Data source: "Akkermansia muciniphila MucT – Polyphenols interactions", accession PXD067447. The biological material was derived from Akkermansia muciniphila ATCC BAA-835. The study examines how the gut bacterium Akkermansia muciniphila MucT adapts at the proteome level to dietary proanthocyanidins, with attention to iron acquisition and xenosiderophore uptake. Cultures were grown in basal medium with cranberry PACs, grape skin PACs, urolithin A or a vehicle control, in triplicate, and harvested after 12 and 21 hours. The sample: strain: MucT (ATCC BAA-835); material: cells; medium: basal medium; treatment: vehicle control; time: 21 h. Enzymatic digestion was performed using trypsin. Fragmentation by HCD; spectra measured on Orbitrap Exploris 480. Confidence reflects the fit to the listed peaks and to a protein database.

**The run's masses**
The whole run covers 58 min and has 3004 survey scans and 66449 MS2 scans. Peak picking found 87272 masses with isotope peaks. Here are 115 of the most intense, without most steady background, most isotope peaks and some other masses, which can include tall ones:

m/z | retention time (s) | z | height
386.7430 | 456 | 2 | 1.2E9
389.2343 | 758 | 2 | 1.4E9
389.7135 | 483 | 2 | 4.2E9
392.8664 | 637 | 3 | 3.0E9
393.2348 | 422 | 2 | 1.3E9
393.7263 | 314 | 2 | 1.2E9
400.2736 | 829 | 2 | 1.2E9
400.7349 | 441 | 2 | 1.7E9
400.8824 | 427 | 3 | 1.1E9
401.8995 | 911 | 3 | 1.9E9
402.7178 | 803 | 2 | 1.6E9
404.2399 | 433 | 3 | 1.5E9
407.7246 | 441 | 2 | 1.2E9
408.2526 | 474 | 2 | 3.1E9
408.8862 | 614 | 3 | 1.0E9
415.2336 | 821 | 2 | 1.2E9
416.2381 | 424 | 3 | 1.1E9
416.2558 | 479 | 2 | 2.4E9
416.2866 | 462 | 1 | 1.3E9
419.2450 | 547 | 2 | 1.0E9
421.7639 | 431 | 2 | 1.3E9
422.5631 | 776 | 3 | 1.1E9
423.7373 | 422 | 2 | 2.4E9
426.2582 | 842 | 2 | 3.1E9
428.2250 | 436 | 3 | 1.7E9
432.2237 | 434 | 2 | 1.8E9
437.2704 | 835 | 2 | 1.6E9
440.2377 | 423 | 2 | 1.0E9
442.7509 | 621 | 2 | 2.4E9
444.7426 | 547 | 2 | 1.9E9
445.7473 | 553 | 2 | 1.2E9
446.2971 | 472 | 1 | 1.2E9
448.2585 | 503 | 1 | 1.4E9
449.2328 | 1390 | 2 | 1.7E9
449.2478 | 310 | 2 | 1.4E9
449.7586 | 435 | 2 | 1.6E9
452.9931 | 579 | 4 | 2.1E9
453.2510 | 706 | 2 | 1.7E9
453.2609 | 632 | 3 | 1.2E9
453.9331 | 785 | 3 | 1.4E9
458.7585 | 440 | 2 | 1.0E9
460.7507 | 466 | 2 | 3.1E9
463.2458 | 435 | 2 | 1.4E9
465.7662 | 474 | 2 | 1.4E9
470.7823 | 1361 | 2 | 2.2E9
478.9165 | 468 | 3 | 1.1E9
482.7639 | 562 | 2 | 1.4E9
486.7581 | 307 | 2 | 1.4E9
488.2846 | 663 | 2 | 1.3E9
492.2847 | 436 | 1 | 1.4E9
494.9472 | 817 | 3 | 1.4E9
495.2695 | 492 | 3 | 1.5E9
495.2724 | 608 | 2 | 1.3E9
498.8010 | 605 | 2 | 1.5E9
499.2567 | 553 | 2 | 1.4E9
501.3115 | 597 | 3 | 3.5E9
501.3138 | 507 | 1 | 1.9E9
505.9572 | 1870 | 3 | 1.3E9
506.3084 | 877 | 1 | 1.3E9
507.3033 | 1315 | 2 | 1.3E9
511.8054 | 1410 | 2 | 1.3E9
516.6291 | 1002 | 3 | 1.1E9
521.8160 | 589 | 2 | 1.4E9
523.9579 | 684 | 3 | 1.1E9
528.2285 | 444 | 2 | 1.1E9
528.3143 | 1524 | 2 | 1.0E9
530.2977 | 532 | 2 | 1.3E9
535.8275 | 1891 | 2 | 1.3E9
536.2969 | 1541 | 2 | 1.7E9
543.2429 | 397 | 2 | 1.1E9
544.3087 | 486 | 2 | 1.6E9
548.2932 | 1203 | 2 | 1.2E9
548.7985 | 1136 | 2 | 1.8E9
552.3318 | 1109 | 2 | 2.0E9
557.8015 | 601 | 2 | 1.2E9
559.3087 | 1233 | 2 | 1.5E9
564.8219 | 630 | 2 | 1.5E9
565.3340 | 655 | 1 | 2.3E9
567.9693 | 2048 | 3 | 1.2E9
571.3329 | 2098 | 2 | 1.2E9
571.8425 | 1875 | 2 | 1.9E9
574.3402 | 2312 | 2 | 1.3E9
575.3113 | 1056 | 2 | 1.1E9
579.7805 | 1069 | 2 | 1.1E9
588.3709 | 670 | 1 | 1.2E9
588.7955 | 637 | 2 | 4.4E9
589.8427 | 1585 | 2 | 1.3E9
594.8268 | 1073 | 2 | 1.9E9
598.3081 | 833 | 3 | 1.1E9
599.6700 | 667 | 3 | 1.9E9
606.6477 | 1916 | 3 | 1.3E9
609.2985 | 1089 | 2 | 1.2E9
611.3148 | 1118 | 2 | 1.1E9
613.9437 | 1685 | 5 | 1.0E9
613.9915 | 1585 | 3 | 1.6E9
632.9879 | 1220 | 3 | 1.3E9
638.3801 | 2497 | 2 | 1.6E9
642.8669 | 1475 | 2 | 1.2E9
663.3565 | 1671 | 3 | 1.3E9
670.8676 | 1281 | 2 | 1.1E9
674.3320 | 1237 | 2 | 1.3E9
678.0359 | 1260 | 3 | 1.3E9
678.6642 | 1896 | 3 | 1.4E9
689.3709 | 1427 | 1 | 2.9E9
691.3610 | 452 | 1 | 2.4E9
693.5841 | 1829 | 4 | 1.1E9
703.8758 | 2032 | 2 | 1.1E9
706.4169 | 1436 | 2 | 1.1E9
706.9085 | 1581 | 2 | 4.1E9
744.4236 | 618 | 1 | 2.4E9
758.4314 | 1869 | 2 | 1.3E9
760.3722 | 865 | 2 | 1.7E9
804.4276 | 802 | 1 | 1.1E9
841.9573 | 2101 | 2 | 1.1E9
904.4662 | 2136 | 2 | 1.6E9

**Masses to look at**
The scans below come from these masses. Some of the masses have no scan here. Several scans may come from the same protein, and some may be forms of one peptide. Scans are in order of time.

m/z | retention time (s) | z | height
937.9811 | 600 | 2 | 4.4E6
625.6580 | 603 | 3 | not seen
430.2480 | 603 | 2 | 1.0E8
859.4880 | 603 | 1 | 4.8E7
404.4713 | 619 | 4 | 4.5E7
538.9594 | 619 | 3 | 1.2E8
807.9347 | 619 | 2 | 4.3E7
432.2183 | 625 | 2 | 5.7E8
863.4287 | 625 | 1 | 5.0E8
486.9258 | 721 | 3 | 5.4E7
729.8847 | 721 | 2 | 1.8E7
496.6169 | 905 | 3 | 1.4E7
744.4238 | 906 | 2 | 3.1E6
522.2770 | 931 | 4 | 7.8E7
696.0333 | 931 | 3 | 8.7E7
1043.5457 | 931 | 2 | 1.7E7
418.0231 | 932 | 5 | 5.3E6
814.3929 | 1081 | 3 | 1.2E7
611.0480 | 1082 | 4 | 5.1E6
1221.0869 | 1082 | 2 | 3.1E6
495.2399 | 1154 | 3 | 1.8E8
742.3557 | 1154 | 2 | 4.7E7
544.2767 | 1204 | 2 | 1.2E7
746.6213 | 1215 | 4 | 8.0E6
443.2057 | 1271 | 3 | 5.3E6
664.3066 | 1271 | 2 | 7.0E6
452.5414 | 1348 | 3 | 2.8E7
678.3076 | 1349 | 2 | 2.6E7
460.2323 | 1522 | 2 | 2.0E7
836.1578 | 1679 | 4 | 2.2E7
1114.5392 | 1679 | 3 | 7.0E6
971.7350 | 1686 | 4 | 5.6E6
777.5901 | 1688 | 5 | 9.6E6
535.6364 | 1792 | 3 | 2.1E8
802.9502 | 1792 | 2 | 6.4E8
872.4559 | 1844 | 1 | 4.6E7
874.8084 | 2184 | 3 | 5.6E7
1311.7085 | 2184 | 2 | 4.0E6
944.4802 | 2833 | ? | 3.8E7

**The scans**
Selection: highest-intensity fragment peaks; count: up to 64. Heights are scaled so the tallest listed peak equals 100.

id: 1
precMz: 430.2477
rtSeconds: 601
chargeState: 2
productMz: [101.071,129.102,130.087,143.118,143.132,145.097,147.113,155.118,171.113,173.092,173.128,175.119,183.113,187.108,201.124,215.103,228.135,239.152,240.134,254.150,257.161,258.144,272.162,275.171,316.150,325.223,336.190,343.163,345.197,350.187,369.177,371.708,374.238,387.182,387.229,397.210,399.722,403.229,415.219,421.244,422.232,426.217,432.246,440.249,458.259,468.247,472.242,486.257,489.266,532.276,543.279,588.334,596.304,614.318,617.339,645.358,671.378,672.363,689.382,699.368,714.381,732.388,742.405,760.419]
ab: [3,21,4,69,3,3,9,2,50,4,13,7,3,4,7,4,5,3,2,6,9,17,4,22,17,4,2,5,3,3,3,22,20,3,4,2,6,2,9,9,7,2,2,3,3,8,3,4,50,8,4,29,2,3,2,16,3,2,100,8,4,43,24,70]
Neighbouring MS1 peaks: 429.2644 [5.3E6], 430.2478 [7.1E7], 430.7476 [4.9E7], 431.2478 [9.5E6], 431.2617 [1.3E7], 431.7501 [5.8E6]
Annotation: 101.071 (Q immonium); 129.102 (y(1)-H2O); 130.087 (y(1)-NH3); 143.118 (a(2)); 145.097 (internal AT-CO); 147.113 (y(1)); 171.113 (b(2)); 173.092 (internal AT); 173.128 (internal TV-CO); 183.113 (internal TV-H2O); 187.108 (internal VD-CO); 201.124 (internal TV); 215.103 (internal VD); 228.135 (internal VQ); 254.150 (b(3)-H2O); 257.161 (y(2)-H2O); 258.144 (y(2)-NH3); 272.162 (b(3)); 275.171 (y(2)); 316.150 (internal TVD); 336.190 (y(6)-H2O^2+); 343.163 (internal DVQ); 345.197 (y(6)^2+); 371.708 (y(7)-H2O^2+); 374.238 (y(3)); 415.219 (internal TVDV); 421.244 (precursor-H2O^2+); 458.259 (a(5)); 468.247 (b(5)-H2O); 472.242 (y(4)-NH3); 486.257 (b(5)); 489.266 (y(4)); 588.334 (y(5)); 671.378 (y(6)-H2O); 689.382 (y(6)); 742.405 (y(7)-H2O); 760.419 (y(7))
Ranked matches:
1) VATVDVQK (prob. 99%)
From: Outer membrane chaperone Skp (OmpH) (Amuc_0405, B2UND1)

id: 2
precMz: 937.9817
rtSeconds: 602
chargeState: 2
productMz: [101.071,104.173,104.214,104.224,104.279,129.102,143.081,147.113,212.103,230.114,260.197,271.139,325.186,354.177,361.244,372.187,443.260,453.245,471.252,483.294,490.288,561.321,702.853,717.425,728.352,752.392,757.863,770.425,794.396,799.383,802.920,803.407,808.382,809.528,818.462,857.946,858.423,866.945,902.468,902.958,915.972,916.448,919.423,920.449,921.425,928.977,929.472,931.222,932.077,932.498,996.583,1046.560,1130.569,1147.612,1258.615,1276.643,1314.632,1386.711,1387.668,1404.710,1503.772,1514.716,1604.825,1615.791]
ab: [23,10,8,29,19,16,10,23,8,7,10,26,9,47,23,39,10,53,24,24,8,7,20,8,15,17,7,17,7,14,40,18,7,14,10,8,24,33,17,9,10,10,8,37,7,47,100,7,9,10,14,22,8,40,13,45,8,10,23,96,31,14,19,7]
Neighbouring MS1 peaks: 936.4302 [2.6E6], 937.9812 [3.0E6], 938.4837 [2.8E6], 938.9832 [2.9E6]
Annotation: 101.071 (Q immonium); 129.102 (y(1)-H2O); 143.081 (b(2)); 147.113 (y(1)); 212.103 (internal QT-H2O); 230.114 (internal QT); 260.197 (y(2)); 271.139 (b(3)); 354.177 (b(4)-H2O); 361.244 (y(3)); 372.187 (b(4)); 443.260 (a(5)); 453.245 (b(5)-H2O); 471.252 (b(5)); 490.288 (y(4)); 561.321 (y(5)); 702.853 (y(12)^2+); 717.425 (y(6)); 728.352 (b(7)); 752.392 (y(13)^2+); 757.863 (b(14)^2+); 794.396 (y(14)-NH3^2+); 799.383 (b(15)-H2O^2+); 802.920 (y(14)^2+); 808.382 (b(15)^2+); 818.462 (y(7)); 857.946 (y(15)-H2O^2+); 858.423 (y(15)-NH3^2+); 866.945 (y(15)^2+); 902.468 (y(16)^2+); 928.977 (precursor-H2O^2+); 929.472 (precursor-NH3^2+); 1046.560 (y(9)); 1130.569 (y(10)-NH3); 1147.612 (y(10)); 1276.643 (y(11)); 1314.632 (b(12)); 1386.711 (y(12)-H2O); 1387.668 (y(12)-NH3); 1404.710 (y(12)); 1503.772 (y(13)); 1514.716 (b(14)); 1604.825 (y(14)); 1615.791 (b(15))
Ranked matches:
1) AAQTVQETNNTRAETIK (prob. 99%)
From: Outer membrane chaperone Skp (OmpH) (Amuc_0405, B2UND1)

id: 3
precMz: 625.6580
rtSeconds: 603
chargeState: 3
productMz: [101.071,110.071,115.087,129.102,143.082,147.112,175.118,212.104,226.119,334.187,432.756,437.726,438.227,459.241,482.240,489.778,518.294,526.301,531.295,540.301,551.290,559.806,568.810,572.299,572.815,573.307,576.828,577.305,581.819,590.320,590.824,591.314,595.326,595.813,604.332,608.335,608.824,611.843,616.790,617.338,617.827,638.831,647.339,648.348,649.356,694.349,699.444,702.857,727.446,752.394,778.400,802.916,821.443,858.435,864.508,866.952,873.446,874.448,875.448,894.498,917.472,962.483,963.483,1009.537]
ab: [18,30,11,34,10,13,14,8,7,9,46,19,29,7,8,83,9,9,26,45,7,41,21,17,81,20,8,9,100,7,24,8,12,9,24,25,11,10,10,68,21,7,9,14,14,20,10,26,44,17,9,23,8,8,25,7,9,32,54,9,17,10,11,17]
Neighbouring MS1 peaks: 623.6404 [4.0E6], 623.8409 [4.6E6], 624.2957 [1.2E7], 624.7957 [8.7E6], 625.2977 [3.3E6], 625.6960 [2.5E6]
The same neutral mass as scan 2, in a different charge state and at about the same time. The peaks in common include that scan's b(2), y(1), y(12)^2+, y(13)^2+, y(14)^2+ and y(15)^2+.
Annotation: 101.071 (Q immonium); 115.087 (a(2)); 129.102 (y(1)-H2O); 143.082 (b(2)); 147.112 (y(1)); 638.831 (y(11)^2+); 694.349 (y(12)-NH3^2+); 702.857 (y(12)^2+); 752.394 (y(13)^2+); 802.916 (y(14)^2+); 858.435 (y(15)-NH3^2+); 866.952 (y(15)^2+)
Ranked matches:
1) AAQTVQETNNTRAETIK (prob. 90%)
From: Outer membrane chaperone Skp (OmpH) (Amuc_0405, B2UND1)

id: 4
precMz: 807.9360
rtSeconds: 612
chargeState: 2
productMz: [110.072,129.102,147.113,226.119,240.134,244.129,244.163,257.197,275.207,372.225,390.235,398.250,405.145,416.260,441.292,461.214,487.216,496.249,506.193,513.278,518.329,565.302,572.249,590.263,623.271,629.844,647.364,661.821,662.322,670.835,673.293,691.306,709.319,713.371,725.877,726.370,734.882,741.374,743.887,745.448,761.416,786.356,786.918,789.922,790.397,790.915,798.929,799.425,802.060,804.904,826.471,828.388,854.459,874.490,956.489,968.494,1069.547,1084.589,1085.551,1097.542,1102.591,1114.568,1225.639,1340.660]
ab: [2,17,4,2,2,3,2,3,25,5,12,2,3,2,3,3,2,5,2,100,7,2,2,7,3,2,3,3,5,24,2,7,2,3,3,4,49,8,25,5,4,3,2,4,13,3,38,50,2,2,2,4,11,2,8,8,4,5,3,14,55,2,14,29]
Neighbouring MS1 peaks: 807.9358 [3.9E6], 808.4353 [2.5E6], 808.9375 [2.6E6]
Annotation: 129.102 (y(1)-H2O); 147.113 (y(1)); 244.129 (internal KD); 257.197 (y(2)-H2O); 275.207 (y(2)); 372.225 (y(3)-H2O); 390.235 (y(3)); 398.250 (b(3)); 487.216 (internal NEKD); 496.249 (b(4)-NH3); 513.278 (b(4)); 518.329 (y(4)); 647.364 (y(5)); 661.821 (b(11)-H2O^2+); 662.322 (b(11)-NH3^2+); 670.835 (b(11)^2+); 713.371 (a(6)); 725.877 (b(12)-H2O^2+); 726.370 (b(12)-NH3^2+); 734.882 (b(12)^2+); 741.374 (b(6)); 761.416 (y(6)); 798.929 (precursor-H2O^2+); 799.425 (precursor-NH3^2+); 854.459 (b(7)); 874.490 (y(7)); 968.494 (b(8)); 1069.547 (a(9)); 1084.589 (y(9)-H2O); 1097.542 (b(9)); 1102.591 (y(9)); 1225.639 (b(10)); 1340.660 (b(11))
Ranked matches:
1) RLQDPMLNEKDKK (prob. 99%)
From: Outer membrane chaperone Skp (OmpH) (Amuc_0405, B2UND1)

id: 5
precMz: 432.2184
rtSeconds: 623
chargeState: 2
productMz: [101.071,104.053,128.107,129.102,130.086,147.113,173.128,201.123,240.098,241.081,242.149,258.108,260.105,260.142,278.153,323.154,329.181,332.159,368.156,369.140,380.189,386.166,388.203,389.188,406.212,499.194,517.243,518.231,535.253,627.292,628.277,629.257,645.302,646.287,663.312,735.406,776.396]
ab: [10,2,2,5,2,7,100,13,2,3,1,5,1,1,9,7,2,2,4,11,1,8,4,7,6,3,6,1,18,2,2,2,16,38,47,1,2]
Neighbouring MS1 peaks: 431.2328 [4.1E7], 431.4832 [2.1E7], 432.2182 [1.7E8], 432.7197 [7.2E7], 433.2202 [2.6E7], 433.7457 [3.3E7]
Annotation: 101.071 (Q immonium); 104.053 (M immonium); 129.102 (y(1)-H2O); 130.086 (y(1)-NH3); 147.113 (y(1)); 173.128 (a(2)); 201.123 (b(2)); 240.098 (internal QE-H2O); 242.149 (internal LQ); 258.108 (internal QE); 260.105 (internal QM); 260.142 (y(2)-H2O); 278.153 (y(2)); 323.154 (y(5)-H2O^2+); 329.181 (b(3)); 332.159 (y(5)^2+); 368.156 (internal QEQ-H2O); 380.189 (y(6)-NH3^2+); 386.166 (internal QEQ); 388.203 (y(3)-H2O); 389.188 (y(3)-NH3); 406.212 (y(3)); 517.243 (y(4)-H2O); 518.231 (y(4)-NH3); 535.253 (y(4)); 645.302 (y(5)-H2O); 646.287 (y(5)-NH3); 663.312 (y(5)); 776.396 (y(6))
Ranked matches:
1) SLQEQMK (prob. 99%)
From: Outer membrane chaperone Skp (OmpH) (Amuc_0405, B2UND1)

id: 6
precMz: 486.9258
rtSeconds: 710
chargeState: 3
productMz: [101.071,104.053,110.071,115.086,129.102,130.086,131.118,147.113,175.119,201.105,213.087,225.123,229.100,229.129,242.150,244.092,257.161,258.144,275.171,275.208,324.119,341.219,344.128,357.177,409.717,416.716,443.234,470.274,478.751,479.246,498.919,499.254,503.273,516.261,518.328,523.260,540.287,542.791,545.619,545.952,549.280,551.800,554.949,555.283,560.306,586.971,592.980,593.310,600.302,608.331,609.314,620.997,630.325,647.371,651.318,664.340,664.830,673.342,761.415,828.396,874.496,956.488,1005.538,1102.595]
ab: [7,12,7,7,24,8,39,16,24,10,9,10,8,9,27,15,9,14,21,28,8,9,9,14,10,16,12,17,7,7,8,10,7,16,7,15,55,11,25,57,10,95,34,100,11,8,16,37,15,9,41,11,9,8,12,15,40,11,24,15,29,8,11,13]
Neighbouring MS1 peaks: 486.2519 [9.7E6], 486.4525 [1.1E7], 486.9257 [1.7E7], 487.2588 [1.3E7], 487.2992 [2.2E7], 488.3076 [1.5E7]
Compared with scan 4, this peptide measures about 156.10 Da lighter. Shared peaks include scan 4's y(1), y(2), y(4), y(5), y(6), y(7) and y(9). Moved by the same mass: scan 4's b(3) to 242.150 (b(2) here), b(4) to 357.177 (b(3) here).
Annotation: 101.071 (Q immonium); 104.053 (M immonium); 129.102 (y(1)-H2O); 130.086 (y(1)-NH3); 147.113 (y(1)); 225.123 (b(2)-NH3); 242.150 (b(2)); 275.208 (y(2)); 344.128 (internal DPM); 357.177 (b(3)); 503.273 (y(8)^2+); 518.328 (y(4)); 542.791 (y(9)-H2O^2+); 551.800 (y(9)^2+); 600.302 (y(10)-H2O^2+); 609.314 (y(10)^2+); 647.371 (y(5)); 664.340 (y(11)-H2O^2+); 664.830 (y(11)-NH3^2+); 673.342 (y(11)^2+); 761.415 (y(6)); 874.496 (y(7)); 1005.538 (y(8)); 1102.595 (y(9))
Ranked matches:
1) LQDPMLNEKDKK (prob. 99%)
From: Outer membrane chaperone Skp (OmpH) (Amuc_0405, B2UND1)

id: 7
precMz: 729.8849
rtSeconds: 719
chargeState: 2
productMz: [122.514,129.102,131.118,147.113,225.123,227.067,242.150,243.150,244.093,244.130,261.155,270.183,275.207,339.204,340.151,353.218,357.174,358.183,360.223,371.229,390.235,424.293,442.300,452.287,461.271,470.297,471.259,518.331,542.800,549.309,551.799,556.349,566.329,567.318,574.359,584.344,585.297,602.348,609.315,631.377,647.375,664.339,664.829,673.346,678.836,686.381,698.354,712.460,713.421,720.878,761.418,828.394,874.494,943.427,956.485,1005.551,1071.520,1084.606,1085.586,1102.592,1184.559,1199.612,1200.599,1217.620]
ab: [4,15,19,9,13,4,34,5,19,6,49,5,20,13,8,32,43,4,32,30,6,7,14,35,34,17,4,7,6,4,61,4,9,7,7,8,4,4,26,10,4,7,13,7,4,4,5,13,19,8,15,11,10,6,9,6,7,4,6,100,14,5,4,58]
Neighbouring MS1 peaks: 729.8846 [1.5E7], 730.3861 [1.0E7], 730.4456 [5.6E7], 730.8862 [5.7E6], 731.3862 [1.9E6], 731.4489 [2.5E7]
Same neutral mass as scan 6, at another charge and at about the same time. Shared peaks include scan 6's y(5), y(6), y(7), y(8), y(9), y(9)^2+, y(10)^2+ and y(11)^2+.
Annotation: 129.102 (y(1)-H2O); 147.113 (y(1)); 225.123 (b(2)-NH3); 242.150 (b(2)); 244.093 (internal QD); 244.130 (internal KD); 275.207 (y(2)); 340.151 (b(3)-NH3); 357.174 (b(3)); 390.235 (y(3)); 518.331 (y(4)); 542.800 (y(9)-H2O^2+); 551.799 (y(9)^2+); 609.315 (y(10)^2+); 647.375 (y(5)); 664.339 (y(11)-H2O^2+); 664.829 (y(11)-NH3^2+); 673.346 (y(11)^2+); 698.354 (b(6)); 720.878 (precursor-H2O^2+); 761.418 (y(6)); 874.494 (y(7)); 1005.551 (y(8)); 1102.592 (y(9)); 1184.559 (b(10)); 1199.612 (y(10)-H2O); 1200.599 (y(10)-NH3); 1217.620 (y(10))
Ranked matches:
1) LQDPMLNEKDKK (prob. 99%)
From: Outer membrane chaperone Skp (OmpH) (Amuc_0405, B2UND1)

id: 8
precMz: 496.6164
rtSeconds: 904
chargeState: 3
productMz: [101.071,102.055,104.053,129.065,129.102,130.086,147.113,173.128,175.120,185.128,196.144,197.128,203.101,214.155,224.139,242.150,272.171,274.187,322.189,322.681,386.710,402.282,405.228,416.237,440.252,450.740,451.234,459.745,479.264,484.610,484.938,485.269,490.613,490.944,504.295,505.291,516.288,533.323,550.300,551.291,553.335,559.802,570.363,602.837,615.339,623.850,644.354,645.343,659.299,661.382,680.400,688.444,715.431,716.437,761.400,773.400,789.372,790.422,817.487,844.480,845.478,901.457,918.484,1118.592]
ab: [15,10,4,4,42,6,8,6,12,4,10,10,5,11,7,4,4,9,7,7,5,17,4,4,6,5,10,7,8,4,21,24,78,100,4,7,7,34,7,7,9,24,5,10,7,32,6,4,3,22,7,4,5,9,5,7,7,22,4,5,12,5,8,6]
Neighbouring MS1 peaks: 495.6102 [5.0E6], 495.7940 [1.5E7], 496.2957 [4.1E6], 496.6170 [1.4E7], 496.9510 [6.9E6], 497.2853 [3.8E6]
Annotation: 101.071 (a(1)); 102.055 (E immonium); 104.053 (M immonium); 175.120 (y(1)); 214.155 (a(2)); 224.139 (b(2)-H2O); 242.150 (b(2)); 274.187 (y(2)); 322.681 (y(5)-NH3^2+); 386.710 (y(6)-H2O^2+); 402.282 (y(3)); 405.228 (b(7)-H2O^2+); 416.237 (y(10)^3+); 440.252 (b(4)-NH3); 450.740 (y(7)-H2O^2+); 451.234 (y(7)-NH3^2+); 459.745 (y(7)^2+); 490.613 (precursor-H2O^3+); 490.944 (precursor-NH3^3+); 516.288 (y(8)^2+); 533.323 (y(4)); 551.291 (y(9)-NH3^2+); 553.335 (b(5)-NH3); 559.802 (y(9)^2+); 570.363 (b(5)); 615.339 (y(10)-NH3^2+); 623.850 (y(10)^2+); 644.354 (y(5)-NH3); 661.382 (y(5)); 773.400 (y(6)-NH3); 790.422 (y(6)); 901.457 (y(7)-NH3); 918.484 (y(7)); 1118.592 (y(9))
Ranked matches:
1) QLKSLQEQMKVR (prob. 99%)
From: Outer membrane chaperone Skp (OmpH) (Amuc_0405, B2UND1)

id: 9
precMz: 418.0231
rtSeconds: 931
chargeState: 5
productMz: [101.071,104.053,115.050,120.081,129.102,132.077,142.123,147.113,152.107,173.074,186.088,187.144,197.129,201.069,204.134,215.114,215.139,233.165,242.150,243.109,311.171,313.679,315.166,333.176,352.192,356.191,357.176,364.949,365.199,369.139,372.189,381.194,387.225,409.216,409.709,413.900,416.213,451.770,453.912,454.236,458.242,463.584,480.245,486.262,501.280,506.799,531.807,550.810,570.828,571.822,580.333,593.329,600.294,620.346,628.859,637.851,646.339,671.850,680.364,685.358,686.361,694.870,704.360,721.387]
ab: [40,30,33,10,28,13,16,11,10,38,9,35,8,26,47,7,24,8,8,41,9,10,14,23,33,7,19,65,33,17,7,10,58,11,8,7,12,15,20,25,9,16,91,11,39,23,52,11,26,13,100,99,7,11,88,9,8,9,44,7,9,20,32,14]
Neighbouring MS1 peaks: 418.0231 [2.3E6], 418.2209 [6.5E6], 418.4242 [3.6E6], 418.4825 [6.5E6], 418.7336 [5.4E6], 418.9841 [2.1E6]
Against scan 6, this peptide measures about 627.32 Da heavier. Shared peaks include that scan's b(2), b(3) and y(1).
Annotation: 101.071 (Q immonium); 104.053 (M immonium); 129.102 (y(1)-H2O); 147.113 (y(1)); 242.150 (b(2)); 357.176 (b(3)); 451.770 (y(7)^2+); 463.584 (y(11)^3+); 501.280 (y(12)^3+); 637.851 (y(10)^2+); 646.339 (y(5)); 686.361 (y(11)-NH3^2+); 694.870 (y(11)^2+)
Ranked matches:
1) LQDPMLNEKDKKELEQK (prob. 90%)
From: Outer membrane chaperone Skp (OmpH) (Amuc_0405, B2UND1)

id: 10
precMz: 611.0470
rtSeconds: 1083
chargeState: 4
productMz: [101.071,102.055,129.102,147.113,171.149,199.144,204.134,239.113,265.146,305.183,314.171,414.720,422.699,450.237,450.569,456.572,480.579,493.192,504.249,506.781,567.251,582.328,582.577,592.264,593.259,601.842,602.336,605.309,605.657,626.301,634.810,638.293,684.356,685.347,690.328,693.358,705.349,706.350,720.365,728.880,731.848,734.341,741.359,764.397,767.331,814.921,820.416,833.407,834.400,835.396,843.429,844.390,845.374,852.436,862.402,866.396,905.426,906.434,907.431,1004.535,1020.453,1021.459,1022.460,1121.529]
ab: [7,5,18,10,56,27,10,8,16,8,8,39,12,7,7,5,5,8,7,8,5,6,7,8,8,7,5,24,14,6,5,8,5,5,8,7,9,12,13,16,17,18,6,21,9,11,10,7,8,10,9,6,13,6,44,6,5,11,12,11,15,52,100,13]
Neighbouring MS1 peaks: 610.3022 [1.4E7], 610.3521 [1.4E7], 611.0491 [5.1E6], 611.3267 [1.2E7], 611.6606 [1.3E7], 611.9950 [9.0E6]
Annotation: 101.071 (Q immonium); 102.055 (E immonium); 239.113 (b(2)); 422.699 (y(7)-H2O^2+); 504.249 (y(4)); 567.251 (b(5)); 605.309 (y(5)); 626.301 (b(12)^2+); 638.293 (b(6)); 690.328 (b(13)^2+); 731.848 (b(14)-H2O^2+); 734.341 (y(6)); 767.331 (b(7)); 844.390 (y(7)-H2O); 845.374 (y(7)-NH3); 862.402 (y(7)); 866.396 (b(8))
Ranked matches:
1) THEAQAEVDKAAQTVQETNNTR (prob. 99%)
From: Outer membrane chaperone Skp (OmpH) (Amuc_0405, B2UND1)

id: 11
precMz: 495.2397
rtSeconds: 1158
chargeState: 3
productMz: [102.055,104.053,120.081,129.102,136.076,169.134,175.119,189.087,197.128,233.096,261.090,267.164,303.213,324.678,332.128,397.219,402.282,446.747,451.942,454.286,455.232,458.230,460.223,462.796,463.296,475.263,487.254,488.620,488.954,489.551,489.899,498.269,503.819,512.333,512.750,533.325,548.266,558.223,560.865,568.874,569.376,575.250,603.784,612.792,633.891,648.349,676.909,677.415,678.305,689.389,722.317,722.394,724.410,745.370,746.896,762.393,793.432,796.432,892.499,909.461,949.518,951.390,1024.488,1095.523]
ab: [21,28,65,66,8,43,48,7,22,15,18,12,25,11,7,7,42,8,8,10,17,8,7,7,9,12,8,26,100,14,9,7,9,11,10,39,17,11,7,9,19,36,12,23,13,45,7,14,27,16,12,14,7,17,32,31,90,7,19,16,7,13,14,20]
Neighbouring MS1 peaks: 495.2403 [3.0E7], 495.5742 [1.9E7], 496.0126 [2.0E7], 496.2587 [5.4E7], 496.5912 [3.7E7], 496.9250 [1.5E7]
Annotation: 102.055 (E immonium); 104.053 (M immonium); 120.081 (F immonium); 175.119 (y(1)); 233.096 (internal ME-CO); 261.090 (internal ME); 267.164 (y(4)^2+); 303.213 (y(2)); 324.678 (y(5)^2+); 332.128 (internal MEA); 402.282 (y(3)); 455.232 (y(7)^2+); 460.223 (b(4)); 512.750 (y(8)^2+); 533.325 (y(4)); 548.266 (y(9)^2+); 558.223 (b(5)-NH3); 575.250 (b(5)); 603.784 (y(10)-H2O^2+); 612.792 (y(10)^2+); 648.349 (y(5)); 678.305 (y(11)^2+); 722.317 (b(6)); 745.370 (y(6)-NH3); 762.393 (y(6)); 909.461 (y(7)); 951.390 (b(8)); 1024.488 (y(8)); 1095.523 (y(9))
Ranked matches:
1) KMEADFNDMVKR (prob. 99%)
From: Outer membrane chaperone Skp (OmpH) (Amuc_0405, B2UND1)

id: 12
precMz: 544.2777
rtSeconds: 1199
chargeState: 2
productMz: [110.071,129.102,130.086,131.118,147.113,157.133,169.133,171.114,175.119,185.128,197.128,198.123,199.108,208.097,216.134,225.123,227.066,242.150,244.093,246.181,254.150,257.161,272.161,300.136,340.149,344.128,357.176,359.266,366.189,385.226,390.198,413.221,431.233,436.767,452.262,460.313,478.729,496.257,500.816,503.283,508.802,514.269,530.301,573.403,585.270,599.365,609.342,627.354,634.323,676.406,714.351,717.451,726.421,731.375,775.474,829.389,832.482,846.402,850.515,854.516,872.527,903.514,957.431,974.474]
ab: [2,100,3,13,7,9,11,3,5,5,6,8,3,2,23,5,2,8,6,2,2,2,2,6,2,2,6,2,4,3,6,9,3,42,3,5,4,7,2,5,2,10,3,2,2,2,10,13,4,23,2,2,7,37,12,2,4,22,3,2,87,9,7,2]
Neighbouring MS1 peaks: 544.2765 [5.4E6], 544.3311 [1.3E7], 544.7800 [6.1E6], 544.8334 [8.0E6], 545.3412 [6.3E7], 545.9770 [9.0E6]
Relative to scan 7, the neutral mass is about 371.21 Da lighter. The peaks in common include that scan's b(2), b(3) and y(1). Moved by the same mass, divided by the ion's charge: scan 7's y(6) to 390.198 (y(3) here), y(7) to 503.283 (y(4) here), y(8) to 634.323 (y(5) here), y(9) to 731.375 (y(6) here), y(9)^2+ to 366.189 (y(6)^2+ here).
Annotation: 129.102 (y(1)-H2O); 130.086 (y(1)-NH3); 147.113 (y(1)); 225.123 (b(2)-NH3); 242.150 (b(2)); 340.149 (b(3)-NH3); 344.128 (internal DPM); 357.176 (b(3)); 366.189 (y(6)^2+); 390.198 (y(3)); 478.729 (y(8)-H2O^2+); 503.283 (y(4)); 585.270 (b(5)); 634.323 (y(5)); 714.351 (y(6)-NH3); 731.375 (y(6)); 846.402 (y(7)); 957.431 (y(8)-NH3)
Ranked matches:
1) LQDPMLNEK (prob. 99%)
From: Outer membrane chaperone Skp (OmpH) (Amuc_0405, B2UND1)
Probable co-eluting peptide: SKPVCITLVK (2+), giving 216.134 (b(2)); 246.181 (y(2)); 359.266 (y(3)); 460.313 (y(4)); 676.406 (y(6)); 775.474 (y(7)); 872.527 (y(8))

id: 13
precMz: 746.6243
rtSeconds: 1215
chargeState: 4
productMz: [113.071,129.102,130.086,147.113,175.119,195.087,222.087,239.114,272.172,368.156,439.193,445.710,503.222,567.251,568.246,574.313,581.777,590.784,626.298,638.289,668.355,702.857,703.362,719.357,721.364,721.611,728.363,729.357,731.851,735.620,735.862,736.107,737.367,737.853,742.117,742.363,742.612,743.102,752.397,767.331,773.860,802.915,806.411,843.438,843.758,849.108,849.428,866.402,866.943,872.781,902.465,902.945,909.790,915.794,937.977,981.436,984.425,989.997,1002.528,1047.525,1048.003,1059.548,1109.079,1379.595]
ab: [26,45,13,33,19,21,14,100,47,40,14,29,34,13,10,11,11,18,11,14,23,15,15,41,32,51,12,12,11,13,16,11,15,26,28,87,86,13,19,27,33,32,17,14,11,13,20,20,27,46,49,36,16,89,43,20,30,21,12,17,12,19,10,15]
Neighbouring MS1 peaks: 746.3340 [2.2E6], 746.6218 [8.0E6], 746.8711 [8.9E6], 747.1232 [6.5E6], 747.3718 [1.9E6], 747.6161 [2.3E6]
Compared with scan 10, the neutral mass is about 542.31 Da heavier. Recurring here: scan 10's b(2), b(5), b(6), b(7), b(8) and b(12)^2+.
Annotation: 129.102 (y(1)-H2O); 130.086 (y(1)-NH3); 147.113 (y(1)); 239.114 (b(2)); 368.156 (b(3)); 439.193 (b(4)); 567.251 (b(5)); 574.313 (y(10)^2+); 581.777 (b(11)-H2O^2+); 590.784 (b(11)^2+); 626.298 (b(12)^2+); 638.289 (b(6)); 668.355 (y(18)^3+); 702.857 (y(12)^2+); 703.362 (y(12)^2+ iso1); 721.364 (y(26)^4+); 721.611 (y(26)^4+ iso1); 731.851 (b(14)-H2O^2+); 742.117 (precursor-H2O^4+); 742.363 (precursor-NH3^4+); 742.612 (precursor-NH3^4+ iso1); 752.397 (y(13)^2+); 767.331 (b(7)); 802.915 (y(14)^2+); 806.411 (y(22)^3+); 849.108 (y(23)^3+); 866.402 (b(8)); 866.943 (y(15)^2+); 872.781 (y(24)^3+); 902.465 (y(16)^2+); 915.794 (y(25)^3+); 937.977 (y(17)^2+); 981.436 (b(9)); 1059.548 (y(19)^2+); 1109.079 (y(20)^2+)
Ranked matches:
1) THEAQAEVDKAAQTVQETNNTRAETIK (prob. 99%)
From: Outer membrane chaperone Skp (OmpH) (Amuc_0405, B2UND1)

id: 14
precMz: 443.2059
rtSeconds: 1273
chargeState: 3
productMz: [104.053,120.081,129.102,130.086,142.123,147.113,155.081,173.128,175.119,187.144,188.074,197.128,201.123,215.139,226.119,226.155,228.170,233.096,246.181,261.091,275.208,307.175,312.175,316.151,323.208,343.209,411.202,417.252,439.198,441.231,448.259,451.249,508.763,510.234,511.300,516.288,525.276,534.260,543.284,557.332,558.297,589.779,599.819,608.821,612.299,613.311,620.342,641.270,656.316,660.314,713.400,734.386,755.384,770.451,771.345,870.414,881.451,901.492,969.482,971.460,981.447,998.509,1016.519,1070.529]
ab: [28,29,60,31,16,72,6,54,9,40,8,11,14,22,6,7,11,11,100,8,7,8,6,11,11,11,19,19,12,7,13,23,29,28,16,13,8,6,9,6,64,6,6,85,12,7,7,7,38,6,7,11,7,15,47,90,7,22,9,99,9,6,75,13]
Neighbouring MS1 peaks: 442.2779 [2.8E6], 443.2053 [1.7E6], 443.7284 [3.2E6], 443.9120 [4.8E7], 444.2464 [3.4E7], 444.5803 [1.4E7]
Annotation: 104.053 (M immonium); 120.081 (F immonium); 129.102 (y(1)-H2O); 130.086 (y(1)-NH3); 147.113 (y(1)); 233.096 (a(2)); 261.091 (b(2)); 275.208 (y(2)); 441.231 (y(7)^2+); 534.260 (y(9)^2+); 589.779 (y(10)-H2O^2+); 620.342 (y(5)); 734.386 (y(6)); 881.451 (y(7))
Ranked matches:
1) MEADFNDMVKK (prob. 99%)
From: a variant or close relative of Outer membrane chaperone Skp (OmpH) (Amuc_0405, B2UND1)
Probable co-eluting peptide: ITVDMGRPVDVK (3+), giving 215.139 (b(2)); 246.181 (y(2)); 557.332 (y(5)); 770.451 (y(7)); 901.492 (y(8)); 1016.519 (y(9))

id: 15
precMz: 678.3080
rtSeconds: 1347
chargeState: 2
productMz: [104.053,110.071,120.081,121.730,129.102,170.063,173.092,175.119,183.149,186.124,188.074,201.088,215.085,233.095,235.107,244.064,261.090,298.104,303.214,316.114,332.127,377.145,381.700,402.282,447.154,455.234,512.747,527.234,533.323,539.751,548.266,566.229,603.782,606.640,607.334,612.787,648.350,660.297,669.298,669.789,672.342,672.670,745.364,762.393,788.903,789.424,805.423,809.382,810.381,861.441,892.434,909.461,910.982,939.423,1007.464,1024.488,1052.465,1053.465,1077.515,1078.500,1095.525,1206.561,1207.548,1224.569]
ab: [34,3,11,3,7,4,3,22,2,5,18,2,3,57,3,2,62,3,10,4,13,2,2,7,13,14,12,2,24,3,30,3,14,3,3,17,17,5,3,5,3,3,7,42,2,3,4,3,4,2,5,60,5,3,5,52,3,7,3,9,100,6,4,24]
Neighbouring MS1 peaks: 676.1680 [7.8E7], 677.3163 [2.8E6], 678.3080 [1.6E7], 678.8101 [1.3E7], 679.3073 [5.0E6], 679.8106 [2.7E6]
Compared with scan 11, the neutral mass is about 128.10 Da lighter. Recurring here: that scan's y(6), y(7), y(7)^2+, y(8), y(8)^2+, y(9), y(9)^2+ and y(10)^2+. Moved by the same mass: that scan's b(4) to 332.127 (b(3) here), b(5) to 447.154 (b(4) here).
Annotation: 104.053 (M immonium); 120.081 (F immonium); 173.092 (internal EA-CO); 175.119 (y(1)); 201.088 (internal EA); 233.095 (a(2)); 261.090 (b(2)); 298.104 (internal EAD-H2O); 303.214 (y(2)); 316.114 (internal EAD); 332.127 (b(3)); 377.145 (internal DFN); 381.700 (y(6)^2+); 402.282 (y(3)); 447.154 (b(4)); 455.234 (y(7)^2+); 512.747 (y(8)^2+); 533.323 (y(4)); 539.751 (y(9)-NH3^2+); 548.266 (y(9)^2+); 603.782 (y(10)-H2O^2+); 612.787 (y(10)^2+); 648.350 (y(5)); 669.298 (precursor-H2O^2+); 669.789 (precursor-NH3^2+); 745.364 (y(6)-NH3); 762.393 (y(6)); 892.434 (y(7)-NH3); 909.461 (y(7)); 1007.464 (y(8)-NH3); 1024.488 (y(8)); 1077.515 (y(9)-H2O); 1078.500 (y(9)-NH3); 1095.525 (y(9)); 1206.561 (y(10)-H2O); 1207.548 (y(10)-NH3); 1224.569 (y(10))
Ranked matches:
1) MEADFNDMVKR (prob. 99%)
From: Outer membrane chaperone Skp (OmpH) (Amuc_0405, B2UND1)

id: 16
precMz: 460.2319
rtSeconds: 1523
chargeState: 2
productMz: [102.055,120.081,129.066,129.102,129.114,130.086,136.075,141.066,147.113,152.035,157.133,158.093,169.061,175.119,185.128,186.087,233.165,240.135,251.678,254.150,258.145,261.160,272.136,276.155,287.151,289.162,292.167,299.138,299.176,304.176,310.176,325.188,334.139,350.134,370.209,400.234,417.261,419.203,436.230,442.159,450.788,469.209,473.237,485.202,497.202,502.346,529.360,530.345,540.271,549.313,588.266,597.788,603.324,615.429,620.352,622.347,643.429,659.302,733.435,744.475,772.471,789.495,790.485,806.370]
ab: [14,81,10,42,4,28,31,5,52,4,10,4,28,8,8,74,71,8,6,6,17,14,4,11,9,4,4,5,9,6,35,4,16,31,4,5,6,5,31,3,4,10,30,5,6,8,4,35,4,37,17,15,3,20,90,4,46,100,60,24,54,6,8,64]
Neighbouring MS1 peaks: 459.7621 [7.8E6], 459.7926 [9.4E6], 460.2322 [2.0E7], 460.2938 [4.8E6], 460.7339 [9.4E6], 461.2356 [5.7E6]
Annotation: 120.081 (F immonium); 129.102 (y(1)-H2O); 130.086 (y(1)-NH3); 136.075 (Y immonium); 147.113 (y(1)); 233.165 (a(2)); 261.160 (b(2)); 292.167 (y(2)-H2O); 310.176 (y(2)); 334.139 (internal FAD); 350.134 (internal ADY); 442.159 (internal DYY); 473.237 (y(3)); 497.202 (internal FADY); 588.266 (y(4)); 659.302 (y(5)); 806.370 (y(6))
Ranked matches:
1) LFADYYK (prob. 99%)
From: Outer membrane chaperone Skp (OmpH) (Amuc_0405, B2UND1)
Probable co-eluting peptide: GQIAIFNR (2+), giving 175.119 (y(1)); 186.087 (b(2)); 289.162 (y(2)); 370.209 (b(4)); 436.230 (y(3)); 549.313 (y(4)); 620.352 (y(5)); 733.435 (y(6))

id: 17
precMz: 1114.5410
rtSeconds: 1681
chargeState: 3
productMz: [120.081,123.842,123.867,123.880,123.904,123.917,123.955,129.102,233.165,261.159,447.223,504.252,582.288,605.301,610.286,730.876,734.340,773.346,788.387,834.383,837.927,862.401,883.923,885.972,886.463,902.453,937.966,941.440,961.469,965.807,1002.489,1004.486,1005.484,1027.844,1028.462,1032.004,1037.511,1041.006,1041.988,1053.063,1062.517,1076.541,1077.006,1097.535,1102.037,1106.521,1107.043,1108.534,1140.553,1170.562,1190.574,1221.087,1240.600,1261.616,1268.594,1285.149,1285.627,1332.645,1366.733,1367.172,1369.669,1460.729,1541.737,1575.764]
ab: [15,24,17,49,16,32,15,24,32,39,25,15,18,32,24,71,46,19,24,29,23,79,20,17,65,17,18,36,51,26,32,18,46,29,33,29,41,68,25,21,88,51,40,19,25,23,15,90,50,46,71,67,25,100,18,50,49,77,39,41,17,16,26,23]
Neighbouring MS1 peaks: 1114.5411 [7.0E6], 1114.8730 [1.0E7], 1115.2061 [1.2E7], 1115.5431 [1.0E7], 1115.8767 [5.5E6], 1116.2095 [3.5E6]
Relative to scan 10, this peptide measures about 900.44 Da heavier. Recurring here: scan 10's y(4), y(5), y(6) and y(7). Shifted by that mass, divided by the ion's charge: that scan's b(13)^2+ to 1140.553 (b(20)^2+ here).
Annotation: 120.081 (F immonium); 233.165 (a(2)); 261.159 (b(2)); 447.223 (b(4)); 504.252 (y(4)); 582.288 (a(5)); 605.301 (y(5)); 610.286 (b(5)); 730.876 (y(13)^2+); 734.340 (y(6)); 773.346 (b(6)); 788.387 (y(14)^2+); 834.383 (b(14)^2+); 837.927 (y(15)^2+); 862.401 (y(7)); 883.923 (b(15)^2+); 902.453 (y(16)^2+); 937.966 (y(17)^2+); 941.440 (b(16)^2+); 961.469 (y(8)); 1002.489 (b(8)); 1005.484 (b(17)^2+); 1032.004 (b(18)-H2O^2+); 1037.511 (y(19)^2+); 1041.006 (b(18)^2+); 1062.517 (y(9)); 1102.037 (y(20)^2+); 1108.534 (precursor-H2O^3+); 1140.553 (b(20)^2+); 1170.562 (y(21)^2+); 1190.574 (y(10)); 1221.087 (y(22)^2+); 1240.600 (b(22)^2+); 1261.616 (y(11)); 1268.594 (b(10)); 1285.149 (y(23)^2+); 1332.645 (y(12)); 1460.729 (y(13)); 1575.764 (y(14))
Ranked matches:
1) LFADYYKTHEAQAEVDKAAQTVQETNNTR (prob. 99%)
From: Outer membrane chaperone Skp (OmpH) (Amuc_0405, B2UND1)

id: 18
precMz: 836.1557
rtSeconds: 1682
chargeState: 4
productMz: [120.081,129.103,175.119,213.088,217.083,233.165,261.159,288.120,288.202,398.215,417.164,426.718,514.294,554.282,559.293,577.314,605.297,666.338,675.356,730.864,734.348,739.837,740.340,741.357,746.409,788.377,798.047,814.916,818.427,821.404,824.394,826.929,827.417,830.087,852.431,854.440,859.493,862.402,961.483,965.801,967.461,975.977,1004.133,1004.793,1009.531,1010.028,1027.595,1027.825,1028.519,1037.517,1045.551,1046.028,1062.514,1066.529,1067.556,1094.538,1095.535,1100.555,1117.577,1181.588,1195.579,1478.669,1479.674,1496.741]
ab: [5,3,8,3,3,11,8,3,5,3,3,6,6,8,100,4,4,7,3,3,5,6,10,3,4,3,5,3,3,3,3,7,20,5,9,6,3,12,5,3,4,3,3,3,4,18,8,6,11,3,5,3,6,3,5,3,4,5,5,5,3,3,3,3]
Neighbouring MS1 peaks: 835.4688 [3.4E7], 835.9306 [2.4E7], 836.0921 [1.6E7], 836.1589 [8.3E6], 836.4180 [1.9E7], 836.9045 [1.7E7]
Same neutral mass as scan 17, in a different charge state and at about the same time. The peaks in common include that scan's y(5), y(6), y(7), y(8), y(9), y(13)^2+, y(14)^2+ and y(19)^2+.
Annotation: 120.081 (F immonium); 175.119 (y(1)); 233.165 (a(2)); 261.159 (b(2)); 605.297 (y(5)); 730.864 (y(13)^2+); 734.348 (y(6)); 788.377 (y(14)^2+); 827.417 (b(22)^3+); 862.402 (y(7)); 961.483 (y(8)); 965.801 (y(25)^3+); 1004.133 (y(26)^3+); 1027.825 (y(27)^3+); 1028.519 (y(19)-H2O^2+); 1037.517 (y(19)^2+); 1062.514 (y(9))
Ranked matches:
1) LFADYYKTHEAQAEVDKAAQTVQETNNTR (prob. 90%)
From: Outer membrane chaperone Skp (OmpH) (Amuc_0405, B2UND1)

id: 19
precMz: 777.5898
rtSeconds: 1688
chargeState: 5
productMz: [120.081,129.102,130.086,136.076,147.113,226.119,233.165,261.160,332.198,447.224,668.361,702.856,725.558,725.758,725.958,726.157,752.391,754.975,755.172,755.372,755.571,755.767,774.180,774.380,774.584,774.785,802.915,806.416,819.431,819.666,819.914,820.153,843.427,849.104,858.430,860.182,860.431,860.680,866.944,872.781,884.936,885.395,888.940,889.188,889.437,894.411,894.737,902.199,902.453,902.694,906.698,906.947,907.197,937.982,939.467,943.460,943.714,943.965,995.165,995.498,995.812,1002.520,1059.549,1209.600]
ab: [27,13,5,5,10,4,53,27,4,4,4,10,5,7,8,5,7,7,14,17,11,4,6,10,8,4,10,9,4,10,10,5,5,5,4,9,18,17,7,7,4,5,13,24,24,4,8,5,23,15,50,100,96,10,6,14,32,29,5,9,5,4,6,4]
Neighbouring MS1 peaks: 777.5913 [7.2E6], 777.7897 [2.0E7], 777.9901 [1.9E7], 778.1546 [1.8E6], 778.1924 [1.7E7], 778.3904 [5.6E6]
Relative to scan 17, this peptide measures about 542.31 Da heavier. The peaks in common include that scan's b(2) and b(4). Shifted by that mass, divided by the ion's charge: scan 17's y(14)^2+ to 1059.549 (y(19)^2+ here).
Annotation: 120.081 (F immonium); 129.102 (y(1)-H2O); 130.086 (y(1)-NH3); 136.076 (Y immonium); 147.113 (y(1)); 233.165 (a(2)); 261.160 (b(2)); 332.198 (b(3)); 447.224 (b(4)); 668.361 (y(18)^3+); 702.856 (y(12)^2+); 725.558 (y(32)^5+); 725.758 (y(32)^5+ iso1); 725.958 (y(32)^5+ iso2); 726.157 (y(32)^5+ iso3); 752.391 (y(13)^2+); 754.975 (y(33)^5+); 755.172 (y(33)^5+ iso1); 755.372 (y(33)^5+ iso2); 755.571 (y(33)^5+ iso3); 774.180 (precursor-NH3^5+); 774.380 (precursor-NH3^5+ iso1); 774.584 (precursor-NH3^5+ iso2); 774.785 (precursor-NH3^5+ iso3); 802.915 (y(14)^2+); 806.416 (y(22)^3+); 849.104 (y(23)^3+); 858.430 (y(15)-NH3^2+); 866.944 (y(15)^2+); 872.781 (y(24)^3+); 902.453 (y(16)^2+); 937.982 (y(17)^2+); 995.165 (y(27)^3+); 995.498 (y(27)^3+ iso1); 1059.549 (y(19)^2+)
Ranked matches:
1) LFADYYKTHEAQAEVDKAAQTVQETNNTRAETIK (prob. 90%)
From: Outer membrane chaperone Skp (OmpH) (Amuc_0405, B2UND1)

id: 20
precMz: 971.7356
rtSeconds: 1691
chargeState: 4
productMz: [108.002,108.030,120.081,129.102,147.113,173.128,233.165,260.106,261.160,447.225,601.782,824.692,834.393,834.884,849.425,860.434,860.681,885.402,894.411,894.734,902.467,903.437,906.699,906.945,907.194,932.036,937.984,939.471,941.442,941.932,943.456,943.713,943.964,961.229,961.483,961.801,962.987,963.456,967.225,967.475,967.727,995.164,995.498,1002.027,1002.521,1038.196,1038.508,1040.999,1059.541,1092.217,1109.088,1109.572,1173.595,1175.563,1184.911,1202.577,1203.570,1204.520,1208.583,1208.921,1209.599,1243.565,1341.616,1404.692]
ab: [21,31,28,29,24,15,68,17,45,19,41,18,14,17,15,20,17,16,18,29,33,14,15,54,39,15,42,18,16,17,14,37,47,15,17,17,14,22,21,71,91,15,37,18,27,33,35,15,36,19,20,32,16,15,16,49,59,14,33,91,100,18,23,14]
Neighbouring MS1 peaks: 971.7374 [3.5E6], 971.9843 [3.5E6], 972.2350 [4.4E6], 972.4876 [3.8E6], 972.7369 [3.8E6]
The same neutral mass as scan 19, at another charge and at about the same time. Recurring here: that scan's b(2), b(4), y(1), y(16)^2+, y(17)^2+, y(19)^2+ and y(27)^3+.
Annotation: 120.081 (F immonium); 129.102 (y(1)-H2O); 147.113 (y(1)); 233.165 (a(2)); 261.160 (b(2)); 447.225 (b(4)); 834.393 (b(14)^2+); 902.467 (y(16)^2+); 906.699 (y(32)^4+); 906.945 (y(32)^4+ iso1); 907.194 (y(32)^4+ iso2); 937.984 (y(17)^2+); 941.442 (b(16)^2+); 961.483 (y(26)^3+); 967.225 (precursor-H2O^4+); 967.475 (precursor-NH3^4+); 967.727 (precursor-NH3^4+ iso1); 995.164 (y(27)^3+); 995.498 (y(27)^3+ iso1); 1002.027 (y(18)^2+); 1002.521 (y(18)^2+ iso1); 1040.999 (b(18)^2+); 1059.541 (y(19)^2+); 1092.217 (y(29)^3+); 1109.088 (y(20)^2+); 1173.595 (y(21)^2+); 1184.911 (y(31)^3+); 1208.583 (y(32)^3+); 1208.921 (b(32)^3+); 1404.692 (y(12))
Ranked matches:
1) LFADYYKTHEAQAEVDKAAQTVQETNNTRAETIK (prob. 90%)
From: Outer membrane chaperone Skp (OmpH) (Amuc_0405, B2UND1)

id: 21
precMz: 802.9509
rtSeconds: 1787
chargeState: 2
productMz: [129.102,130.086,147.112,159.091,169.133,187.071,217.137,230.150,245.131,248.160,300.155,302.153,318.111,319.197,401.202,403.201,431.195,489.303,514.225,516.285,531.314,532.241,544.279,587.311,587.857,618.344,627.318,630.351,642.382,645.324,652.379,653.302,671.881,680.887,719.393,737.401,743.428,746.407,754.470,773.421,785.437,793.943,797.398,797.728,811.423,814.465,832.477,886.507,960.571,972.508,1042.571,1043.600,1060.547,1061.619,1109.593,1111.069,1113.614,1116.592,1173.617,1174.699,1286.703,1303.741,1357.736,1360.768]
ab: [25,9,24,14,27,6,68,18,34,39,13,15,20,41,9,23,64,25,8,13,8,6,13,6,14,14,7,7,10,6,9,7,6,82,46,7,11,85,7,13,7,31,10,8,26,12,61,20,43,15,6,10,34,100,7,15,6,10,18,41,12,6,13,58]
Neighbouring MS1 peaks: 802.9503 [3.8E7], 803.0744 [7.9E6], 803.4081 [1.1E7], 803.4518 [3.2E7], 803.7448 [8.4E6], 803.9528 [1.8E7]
Annotation: 129.102 (y(1)-H2O); 130.086 (y(1)-NH3); 147.112 (y(1)); 187.071 (internal GE); 217.137 (a(2)); 230.150 (y(2)-H2O); 245.131 (b(2)); 248.160 (y(2)); 300.155 (internal GEI); 302.153 (b(3)); 318.111 (internal MGE); 319.197 (y(3)); 401.202 (internal GEIT); 403.201 (a(4)); 431.195 (b(4)); 489.303 (y(5)); 516.285 (a(5)); 531.314 (y(10)^2+); 544.279 (b(5)); 587.311 (b(11)^2+); 587.857 (y(11)^2+); 618.344 (y(6)); 627.318 (b(6)-H2O); 645.324 (b(6)); 652.379 (y(12)^2+); 671.881 (y(13)-H2O^2+); 680.887 (y(13)^2+); 719.393 (y(7)); 737.401 (y(14)-H2O^2+); 746.407 (y(14)^2+); 773.421 (b(7)); 793.943 (precursor-H2O^2+); 814.465 (y(8)-H2O); 832.477 (y(8)); 886.507 (b(8)); 960.571 (y(9)); 1043.600 (y(10)-H2O); 1061.619 (y(10)); 1116.592 (b(10)); 1173.617 (b(11)); 1174.699 (y(11)); 1286.703 (b(12)); 1303.741 (y(12)); 1357.736 (b(13)); 1360.768 (y(13))
Ranked matches:
1) IMGEITKITEGIATK (prob. 99%)
From: Outer membrane chaperone Skp (OmpH) (Amuc_0405, B2UND1)

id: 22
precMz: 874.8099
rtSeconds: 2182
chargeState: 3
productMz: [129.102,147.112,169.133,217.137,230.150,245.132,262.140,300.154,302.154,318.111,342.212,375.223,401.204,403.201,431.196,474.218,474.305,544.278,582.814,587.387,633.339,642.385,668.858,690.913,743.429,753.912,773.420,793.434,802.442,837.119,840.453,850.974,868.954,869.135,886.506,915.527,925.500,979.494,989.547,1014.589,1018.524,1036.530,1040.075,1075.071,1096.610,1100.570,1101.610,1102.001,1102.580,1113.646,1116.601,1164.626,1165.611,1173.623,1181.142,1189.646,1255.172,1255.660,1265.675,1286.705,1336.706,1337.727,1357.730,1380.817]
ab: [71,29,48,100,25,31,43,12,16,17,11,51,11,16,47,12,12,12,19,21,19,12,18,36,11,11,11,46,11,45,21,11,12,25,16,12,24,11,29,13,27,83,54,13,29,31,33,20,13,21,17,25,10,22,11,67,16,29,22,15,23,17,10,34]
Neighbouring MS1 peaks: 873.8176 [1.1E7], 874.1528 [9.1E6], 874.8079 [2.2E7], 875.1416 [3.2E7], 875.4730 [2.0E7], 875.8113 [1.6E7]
Against scan 21, the neutral mass is about 1017.52 Da heavier. The peaks in common include that scan's b(5), b(7), b(8), b(10), b(11), b(12), b(13) and y(1). Shifted by that mass, divided by the ion's charge: that scan's y(2) to 1265.675 (y(11) here), y(3) to 1336.706 (y(12) here), y(10)^2+ to 1040.075 (y(19)^2+ here), y(11)^2+ to 1096.610 (y(20)^2+ here), y(13)^2+ to 1189.646 (y(22)^2+ here).
Annotation: 129.102 (y(1)-H2O); 147.112 (y(1)); 217.137 (a(2)); 230.150 (internal TK); 245.132 (b(2)); 262.140 (y(2)); 300.154 (internal GEI); 302.154 (b(3)); 318.111 (internal MGE); 375.223 (y(3)); 401.204 (internal GEIT); 403.201 (a(4)); 431.196 (b(4)); 544.278 (b(5)); 582.814 (y(10)^2+); 633.339 (y(11)^2+); 668.858 (y(12)^2+); 753.912 (y(14)^2+); 773.420 (b(7)); 793.434 (y(22)^3+); 868.954 (y(16)^2+); 869.135 (precursor-NH3^3+); 886.506 (b(8)); 925.500 (y(17)^2+); 989.547 (y(18)^2+); 1018.524 (b(19)^2+); 1036.530 (y(9)); 1040.075 (y(19)^2+); 1075.071 (b(20)^2+); 1096.610 (y(20)^2+); 1116.601 (b(10)); 1164.626 (y(10)); 1173.623 (b(11)); 1181.142 (b(22)^2+); 1189.646 (y(22)^2+); 1255.172 (y(23)^2+); 1265.675 (y(11)); 1286.705 (b(12)); 1336.706 (y(12)); 1357.730 (b(13))
Ranked matches:
1) IMGEITKITEGIATKGNYDLVLDK (prob. 99%)
From: Outer membrane chaperone Skp (OmpH) (Amuc_0405, B2UND1)
Probable co-eluting peptide: AGLGAPAVVVIGDVVKER (2+), giving 802.442 (y(7)); 915.527 (y(8)); 1014.589 (y(9)); 1380.817 (y(13))

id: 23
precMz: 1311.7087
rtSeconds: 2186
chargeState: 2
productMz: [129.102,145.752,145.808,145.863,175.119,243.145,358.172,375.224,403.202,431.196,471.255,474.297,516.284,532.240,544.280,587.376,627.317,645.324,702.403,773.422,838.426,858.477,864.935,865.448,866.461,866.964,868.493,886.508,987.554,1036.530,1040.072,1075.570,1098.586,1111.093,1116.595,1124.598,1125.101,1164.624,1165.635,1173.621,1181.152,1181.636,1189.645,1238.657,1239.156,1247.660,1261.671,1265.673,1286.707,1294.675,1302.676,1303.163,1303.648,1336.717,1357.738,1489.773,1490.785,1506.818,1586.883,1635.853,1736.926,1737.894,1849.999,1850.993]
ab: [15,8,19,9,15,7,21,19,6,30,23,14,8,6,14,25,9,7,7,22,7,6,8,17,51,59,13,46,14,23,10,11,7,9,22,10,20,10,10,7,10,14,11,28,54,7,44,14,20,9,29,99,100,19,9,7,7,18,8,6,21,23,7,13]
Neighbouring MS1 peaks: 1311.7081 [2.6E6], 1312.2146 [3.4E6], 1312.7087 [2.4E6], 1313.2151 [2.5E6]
The same neutral mass as scan 22, at another charge and at about the same time. The peaks in common include scan 22's b(13), y(3), y(9), y(10), y(11), y(12), y(19)^2+ and y(22)^2+.
Annotation: 129.102 (y(1)-H2O); 375.224 (y(3)); 403.202 (a(4)); 431.196 (b(4)); 474.297 (y(4)); 516.284 (a(5)); 544.280 (b(5)); 587.376 (y(5)); 627.317 (b(6)-H2O); 645.324 (b(6)); 702.403 (y(6)); 773.422 (b(7)); 868.493 (b(8)-H2O); 886.508 (b(8)); 987.554 (b(9)); 1036.530 (y(9)); 1040.072 (y(19)^2+); 1098.586 (b(10)-H2O); 1116.595 (b(10)); 1124.598 (b(21)^2+); 1125.101 (b(21)^2+ iso1); 1164.624 (y(10)); 1165.635 (y(10) iso1); 1173.621 (b(11)); 1189.645 (y(22)^2+); 1238.657 (b(23)^2+); 1239.156 (b(23)^2+ iso1); 1247.660 (y(11)-H2O); 1265.673 (y(11)); 1286.707 (b(12)); 1336.717 (y(12)); 1357.738 (b(13)); 1506.818 (y(14)); 1586.883 (b(15)); 1635.853 (y(15)); 1849.999 (y(17)); 1850.993 (y(17) iso1)
Ranked matches:
1) IMGEITKITEGIATKGNYDLVLDK (prob. 99%)
From: Outer membrane chaperone Skp (OmpH) (Amuc_0405, B2UND1)

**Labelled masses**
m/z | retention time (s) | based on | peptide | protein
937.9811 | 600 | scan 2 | AAQTVQETNNTRAETIK | Outer membrane chaperone Skp (OmpH) (B2UND1)
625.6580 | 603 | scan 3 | AAQTVQETNNTRAETIK | Outer membrane chaperone Skp (OmpH) (B2UND1)
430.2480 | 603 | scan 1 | VATVDVQK | Outer membrane chaperone Skp (OmpH) (B2UND1)
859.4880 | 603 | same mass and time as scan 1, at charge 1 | VATVDVQK | Outer membrane chaperone Skp (OmpH) (B2UND1)
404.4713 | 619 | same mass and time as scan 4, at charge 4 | RLQDPMLNEKDKK | Outer membrane chaperone Skp (OmpH) (B2UND1)
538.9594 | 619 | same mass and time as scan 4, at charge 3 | RLQDPMLNEKDKK | Outer membrane chaperone Skp (OmpH) (B2UND1)
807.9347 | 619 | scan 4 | RLQDPMLNEKDKK | Outer membrane chaperone Skp (OmpH) (B2UND1)
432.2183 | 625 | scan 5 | SLQEQMK | Outer membrane chaperone Skp (OmpH) (B2UND1)
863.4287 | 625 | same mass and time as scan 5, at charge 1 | SLQEQMK | Outer membrane chaperone Skp (OmpH) (B2UND1)
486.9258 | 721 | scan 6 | LQDPMLNEKDKK | Outer membrane chaperone Skp (OmpH) (B2UND1)
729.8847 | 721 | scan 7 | LQDPMLNEKDKK | Outer membrane chaperone Skp (OmpH) (B2UND1)
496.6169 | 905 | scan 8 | QLKSLQEQMKVR | Outer membrane chaperone Skp (OmpH) (B2UND1)
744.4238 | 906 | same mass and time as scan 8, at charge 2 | QLKSLQEQMKVR | Outer membrane chaperone Skp (OmpH) (B2UND1)
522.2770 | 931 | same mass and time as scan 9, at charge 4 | LQDPMLNEKDKKELEQK | Outer membrane chaperone Skp (OmpH) (B2UND1)
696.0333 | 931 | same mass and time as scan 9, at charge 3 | LQDPMLNEKDKKELEQK | Outer membrane chaperone Skp (OmpH) (B2UND1)
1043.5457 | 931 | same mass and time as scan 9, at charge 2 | LQDPMLNEKDKKELEQK | Outer membrane chaperone Skp (OmpH) (B2UND1)
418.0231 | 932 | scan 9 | LQDPMLNEKDKKELEQK | Outer membrane chaperone Skp (OmpH) (B2UND1)
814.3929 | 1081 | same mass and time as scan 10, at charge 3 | THEAQAEVDKAAQTVQETNNTR | Outer membrane chaperone Skp (OmpH) (B2UND1)
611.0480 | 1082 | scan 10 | THEAQAEVDKAAQTVQETNNTR | Outer membrane chaperone Skp (OmpH) (B2UND1)
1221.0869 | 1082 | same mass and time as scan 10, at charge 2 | THEAQAEVDKAAQTVQETNNTR | Outer membrane chaperone Skp (OmpH) (B2UND1)
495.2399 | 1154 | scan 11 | KMEADFNDMVKR | Outer membrane chaperone Skp (OmpH) (B2UND1)
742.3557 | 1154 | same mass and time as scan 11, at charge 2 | KMEADFNDMVKR | Outer membrane chaperone Skp (OmpH) (B2UND1)
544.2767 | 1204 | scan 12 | LQDPMLNEK | Outer membrane chaperone Skp (OmpH) (B2UND1)
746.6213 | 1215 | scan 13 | THEAQAEVDKAAQTVQETNNTRAETIK | Outer membrane chaperone Skp (OmpH) (B2UND1)
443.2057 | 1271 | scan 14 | MEADFNDMVKK | a variant or close relative of Outer membrane chaperone Skp (OmpH) (B2UND1)
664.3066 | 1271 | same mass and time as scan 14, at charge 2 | MEADFNDMVKK | a variant or close relative of Outer membrane chaperone Skp (OmpH) (B2UND1)
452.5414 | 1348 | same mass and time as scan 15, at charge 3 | MEADFNDMVKR | Outer membrane chaperone Skp (OmpH) (B2UND1)
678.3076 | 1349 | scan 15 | MEADFNDMVKR | Outer membrane chaperone Skp (OmpH) (B2UND1)
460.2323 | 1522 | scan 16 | LFADYYK | Outer membrane chaperone Skp (OmpH) (B2UND1)
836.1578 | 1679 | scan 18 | LFADYYKTHEAQAEVDKAAQTVQETNNTR | Outer membrane chaperone Skp (OmpH) (B2UND1)
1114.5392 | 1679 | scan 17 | LFADYYKTHEAQAEVDKAAQTVQETNNTR | Outer membrane chaperone Skp (OmpH) (B2UND1)
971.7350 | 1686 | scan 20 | LFADYYKTHEAQAEVDKAAQTVQETNNTRAETIK | Outer membrane chaperone Skp (OmpH) (B2UND1)
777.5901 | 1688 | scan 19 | LFADYYKTHEAQAEVDKAAQTVQETNNTRAETIK | Outer membrane chaperone Skp (OmpH) (B2UND1)
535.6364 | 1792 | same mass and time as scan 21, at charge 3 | IMGEITKITEGIATK | Outer membrane chaperone Skp (OmpH) (B2UND1)
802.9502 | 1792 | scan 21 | IMGEITKITEGIATK | Outer membrane chaperone Skp (OmpH) (B2UND1)
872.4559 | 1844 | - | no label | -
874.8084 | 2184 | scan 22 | IMGEITKITEGIATKGNYDLVLDK | Outer membrane chaperone Skp (OmpH) (B2UND1)
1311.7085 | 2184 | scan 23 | IMGEITKITEGIATKGNYDLVLDK | Outer membrane chaperone Skp (OmpH) (B2UND1)
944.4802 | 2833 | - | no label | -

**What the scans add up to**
- Scans 1, 2, 3, 4, 5, 6, 7, 8, 9, 10, 11, 12, 13, 14, 15, 16, 17, 18, 19, 20, 21, 22 and 23: 18 peptides of Outer membrane chaperone Skp (OmpH) (Amuc_0405, B2UND1) or of its close relatives.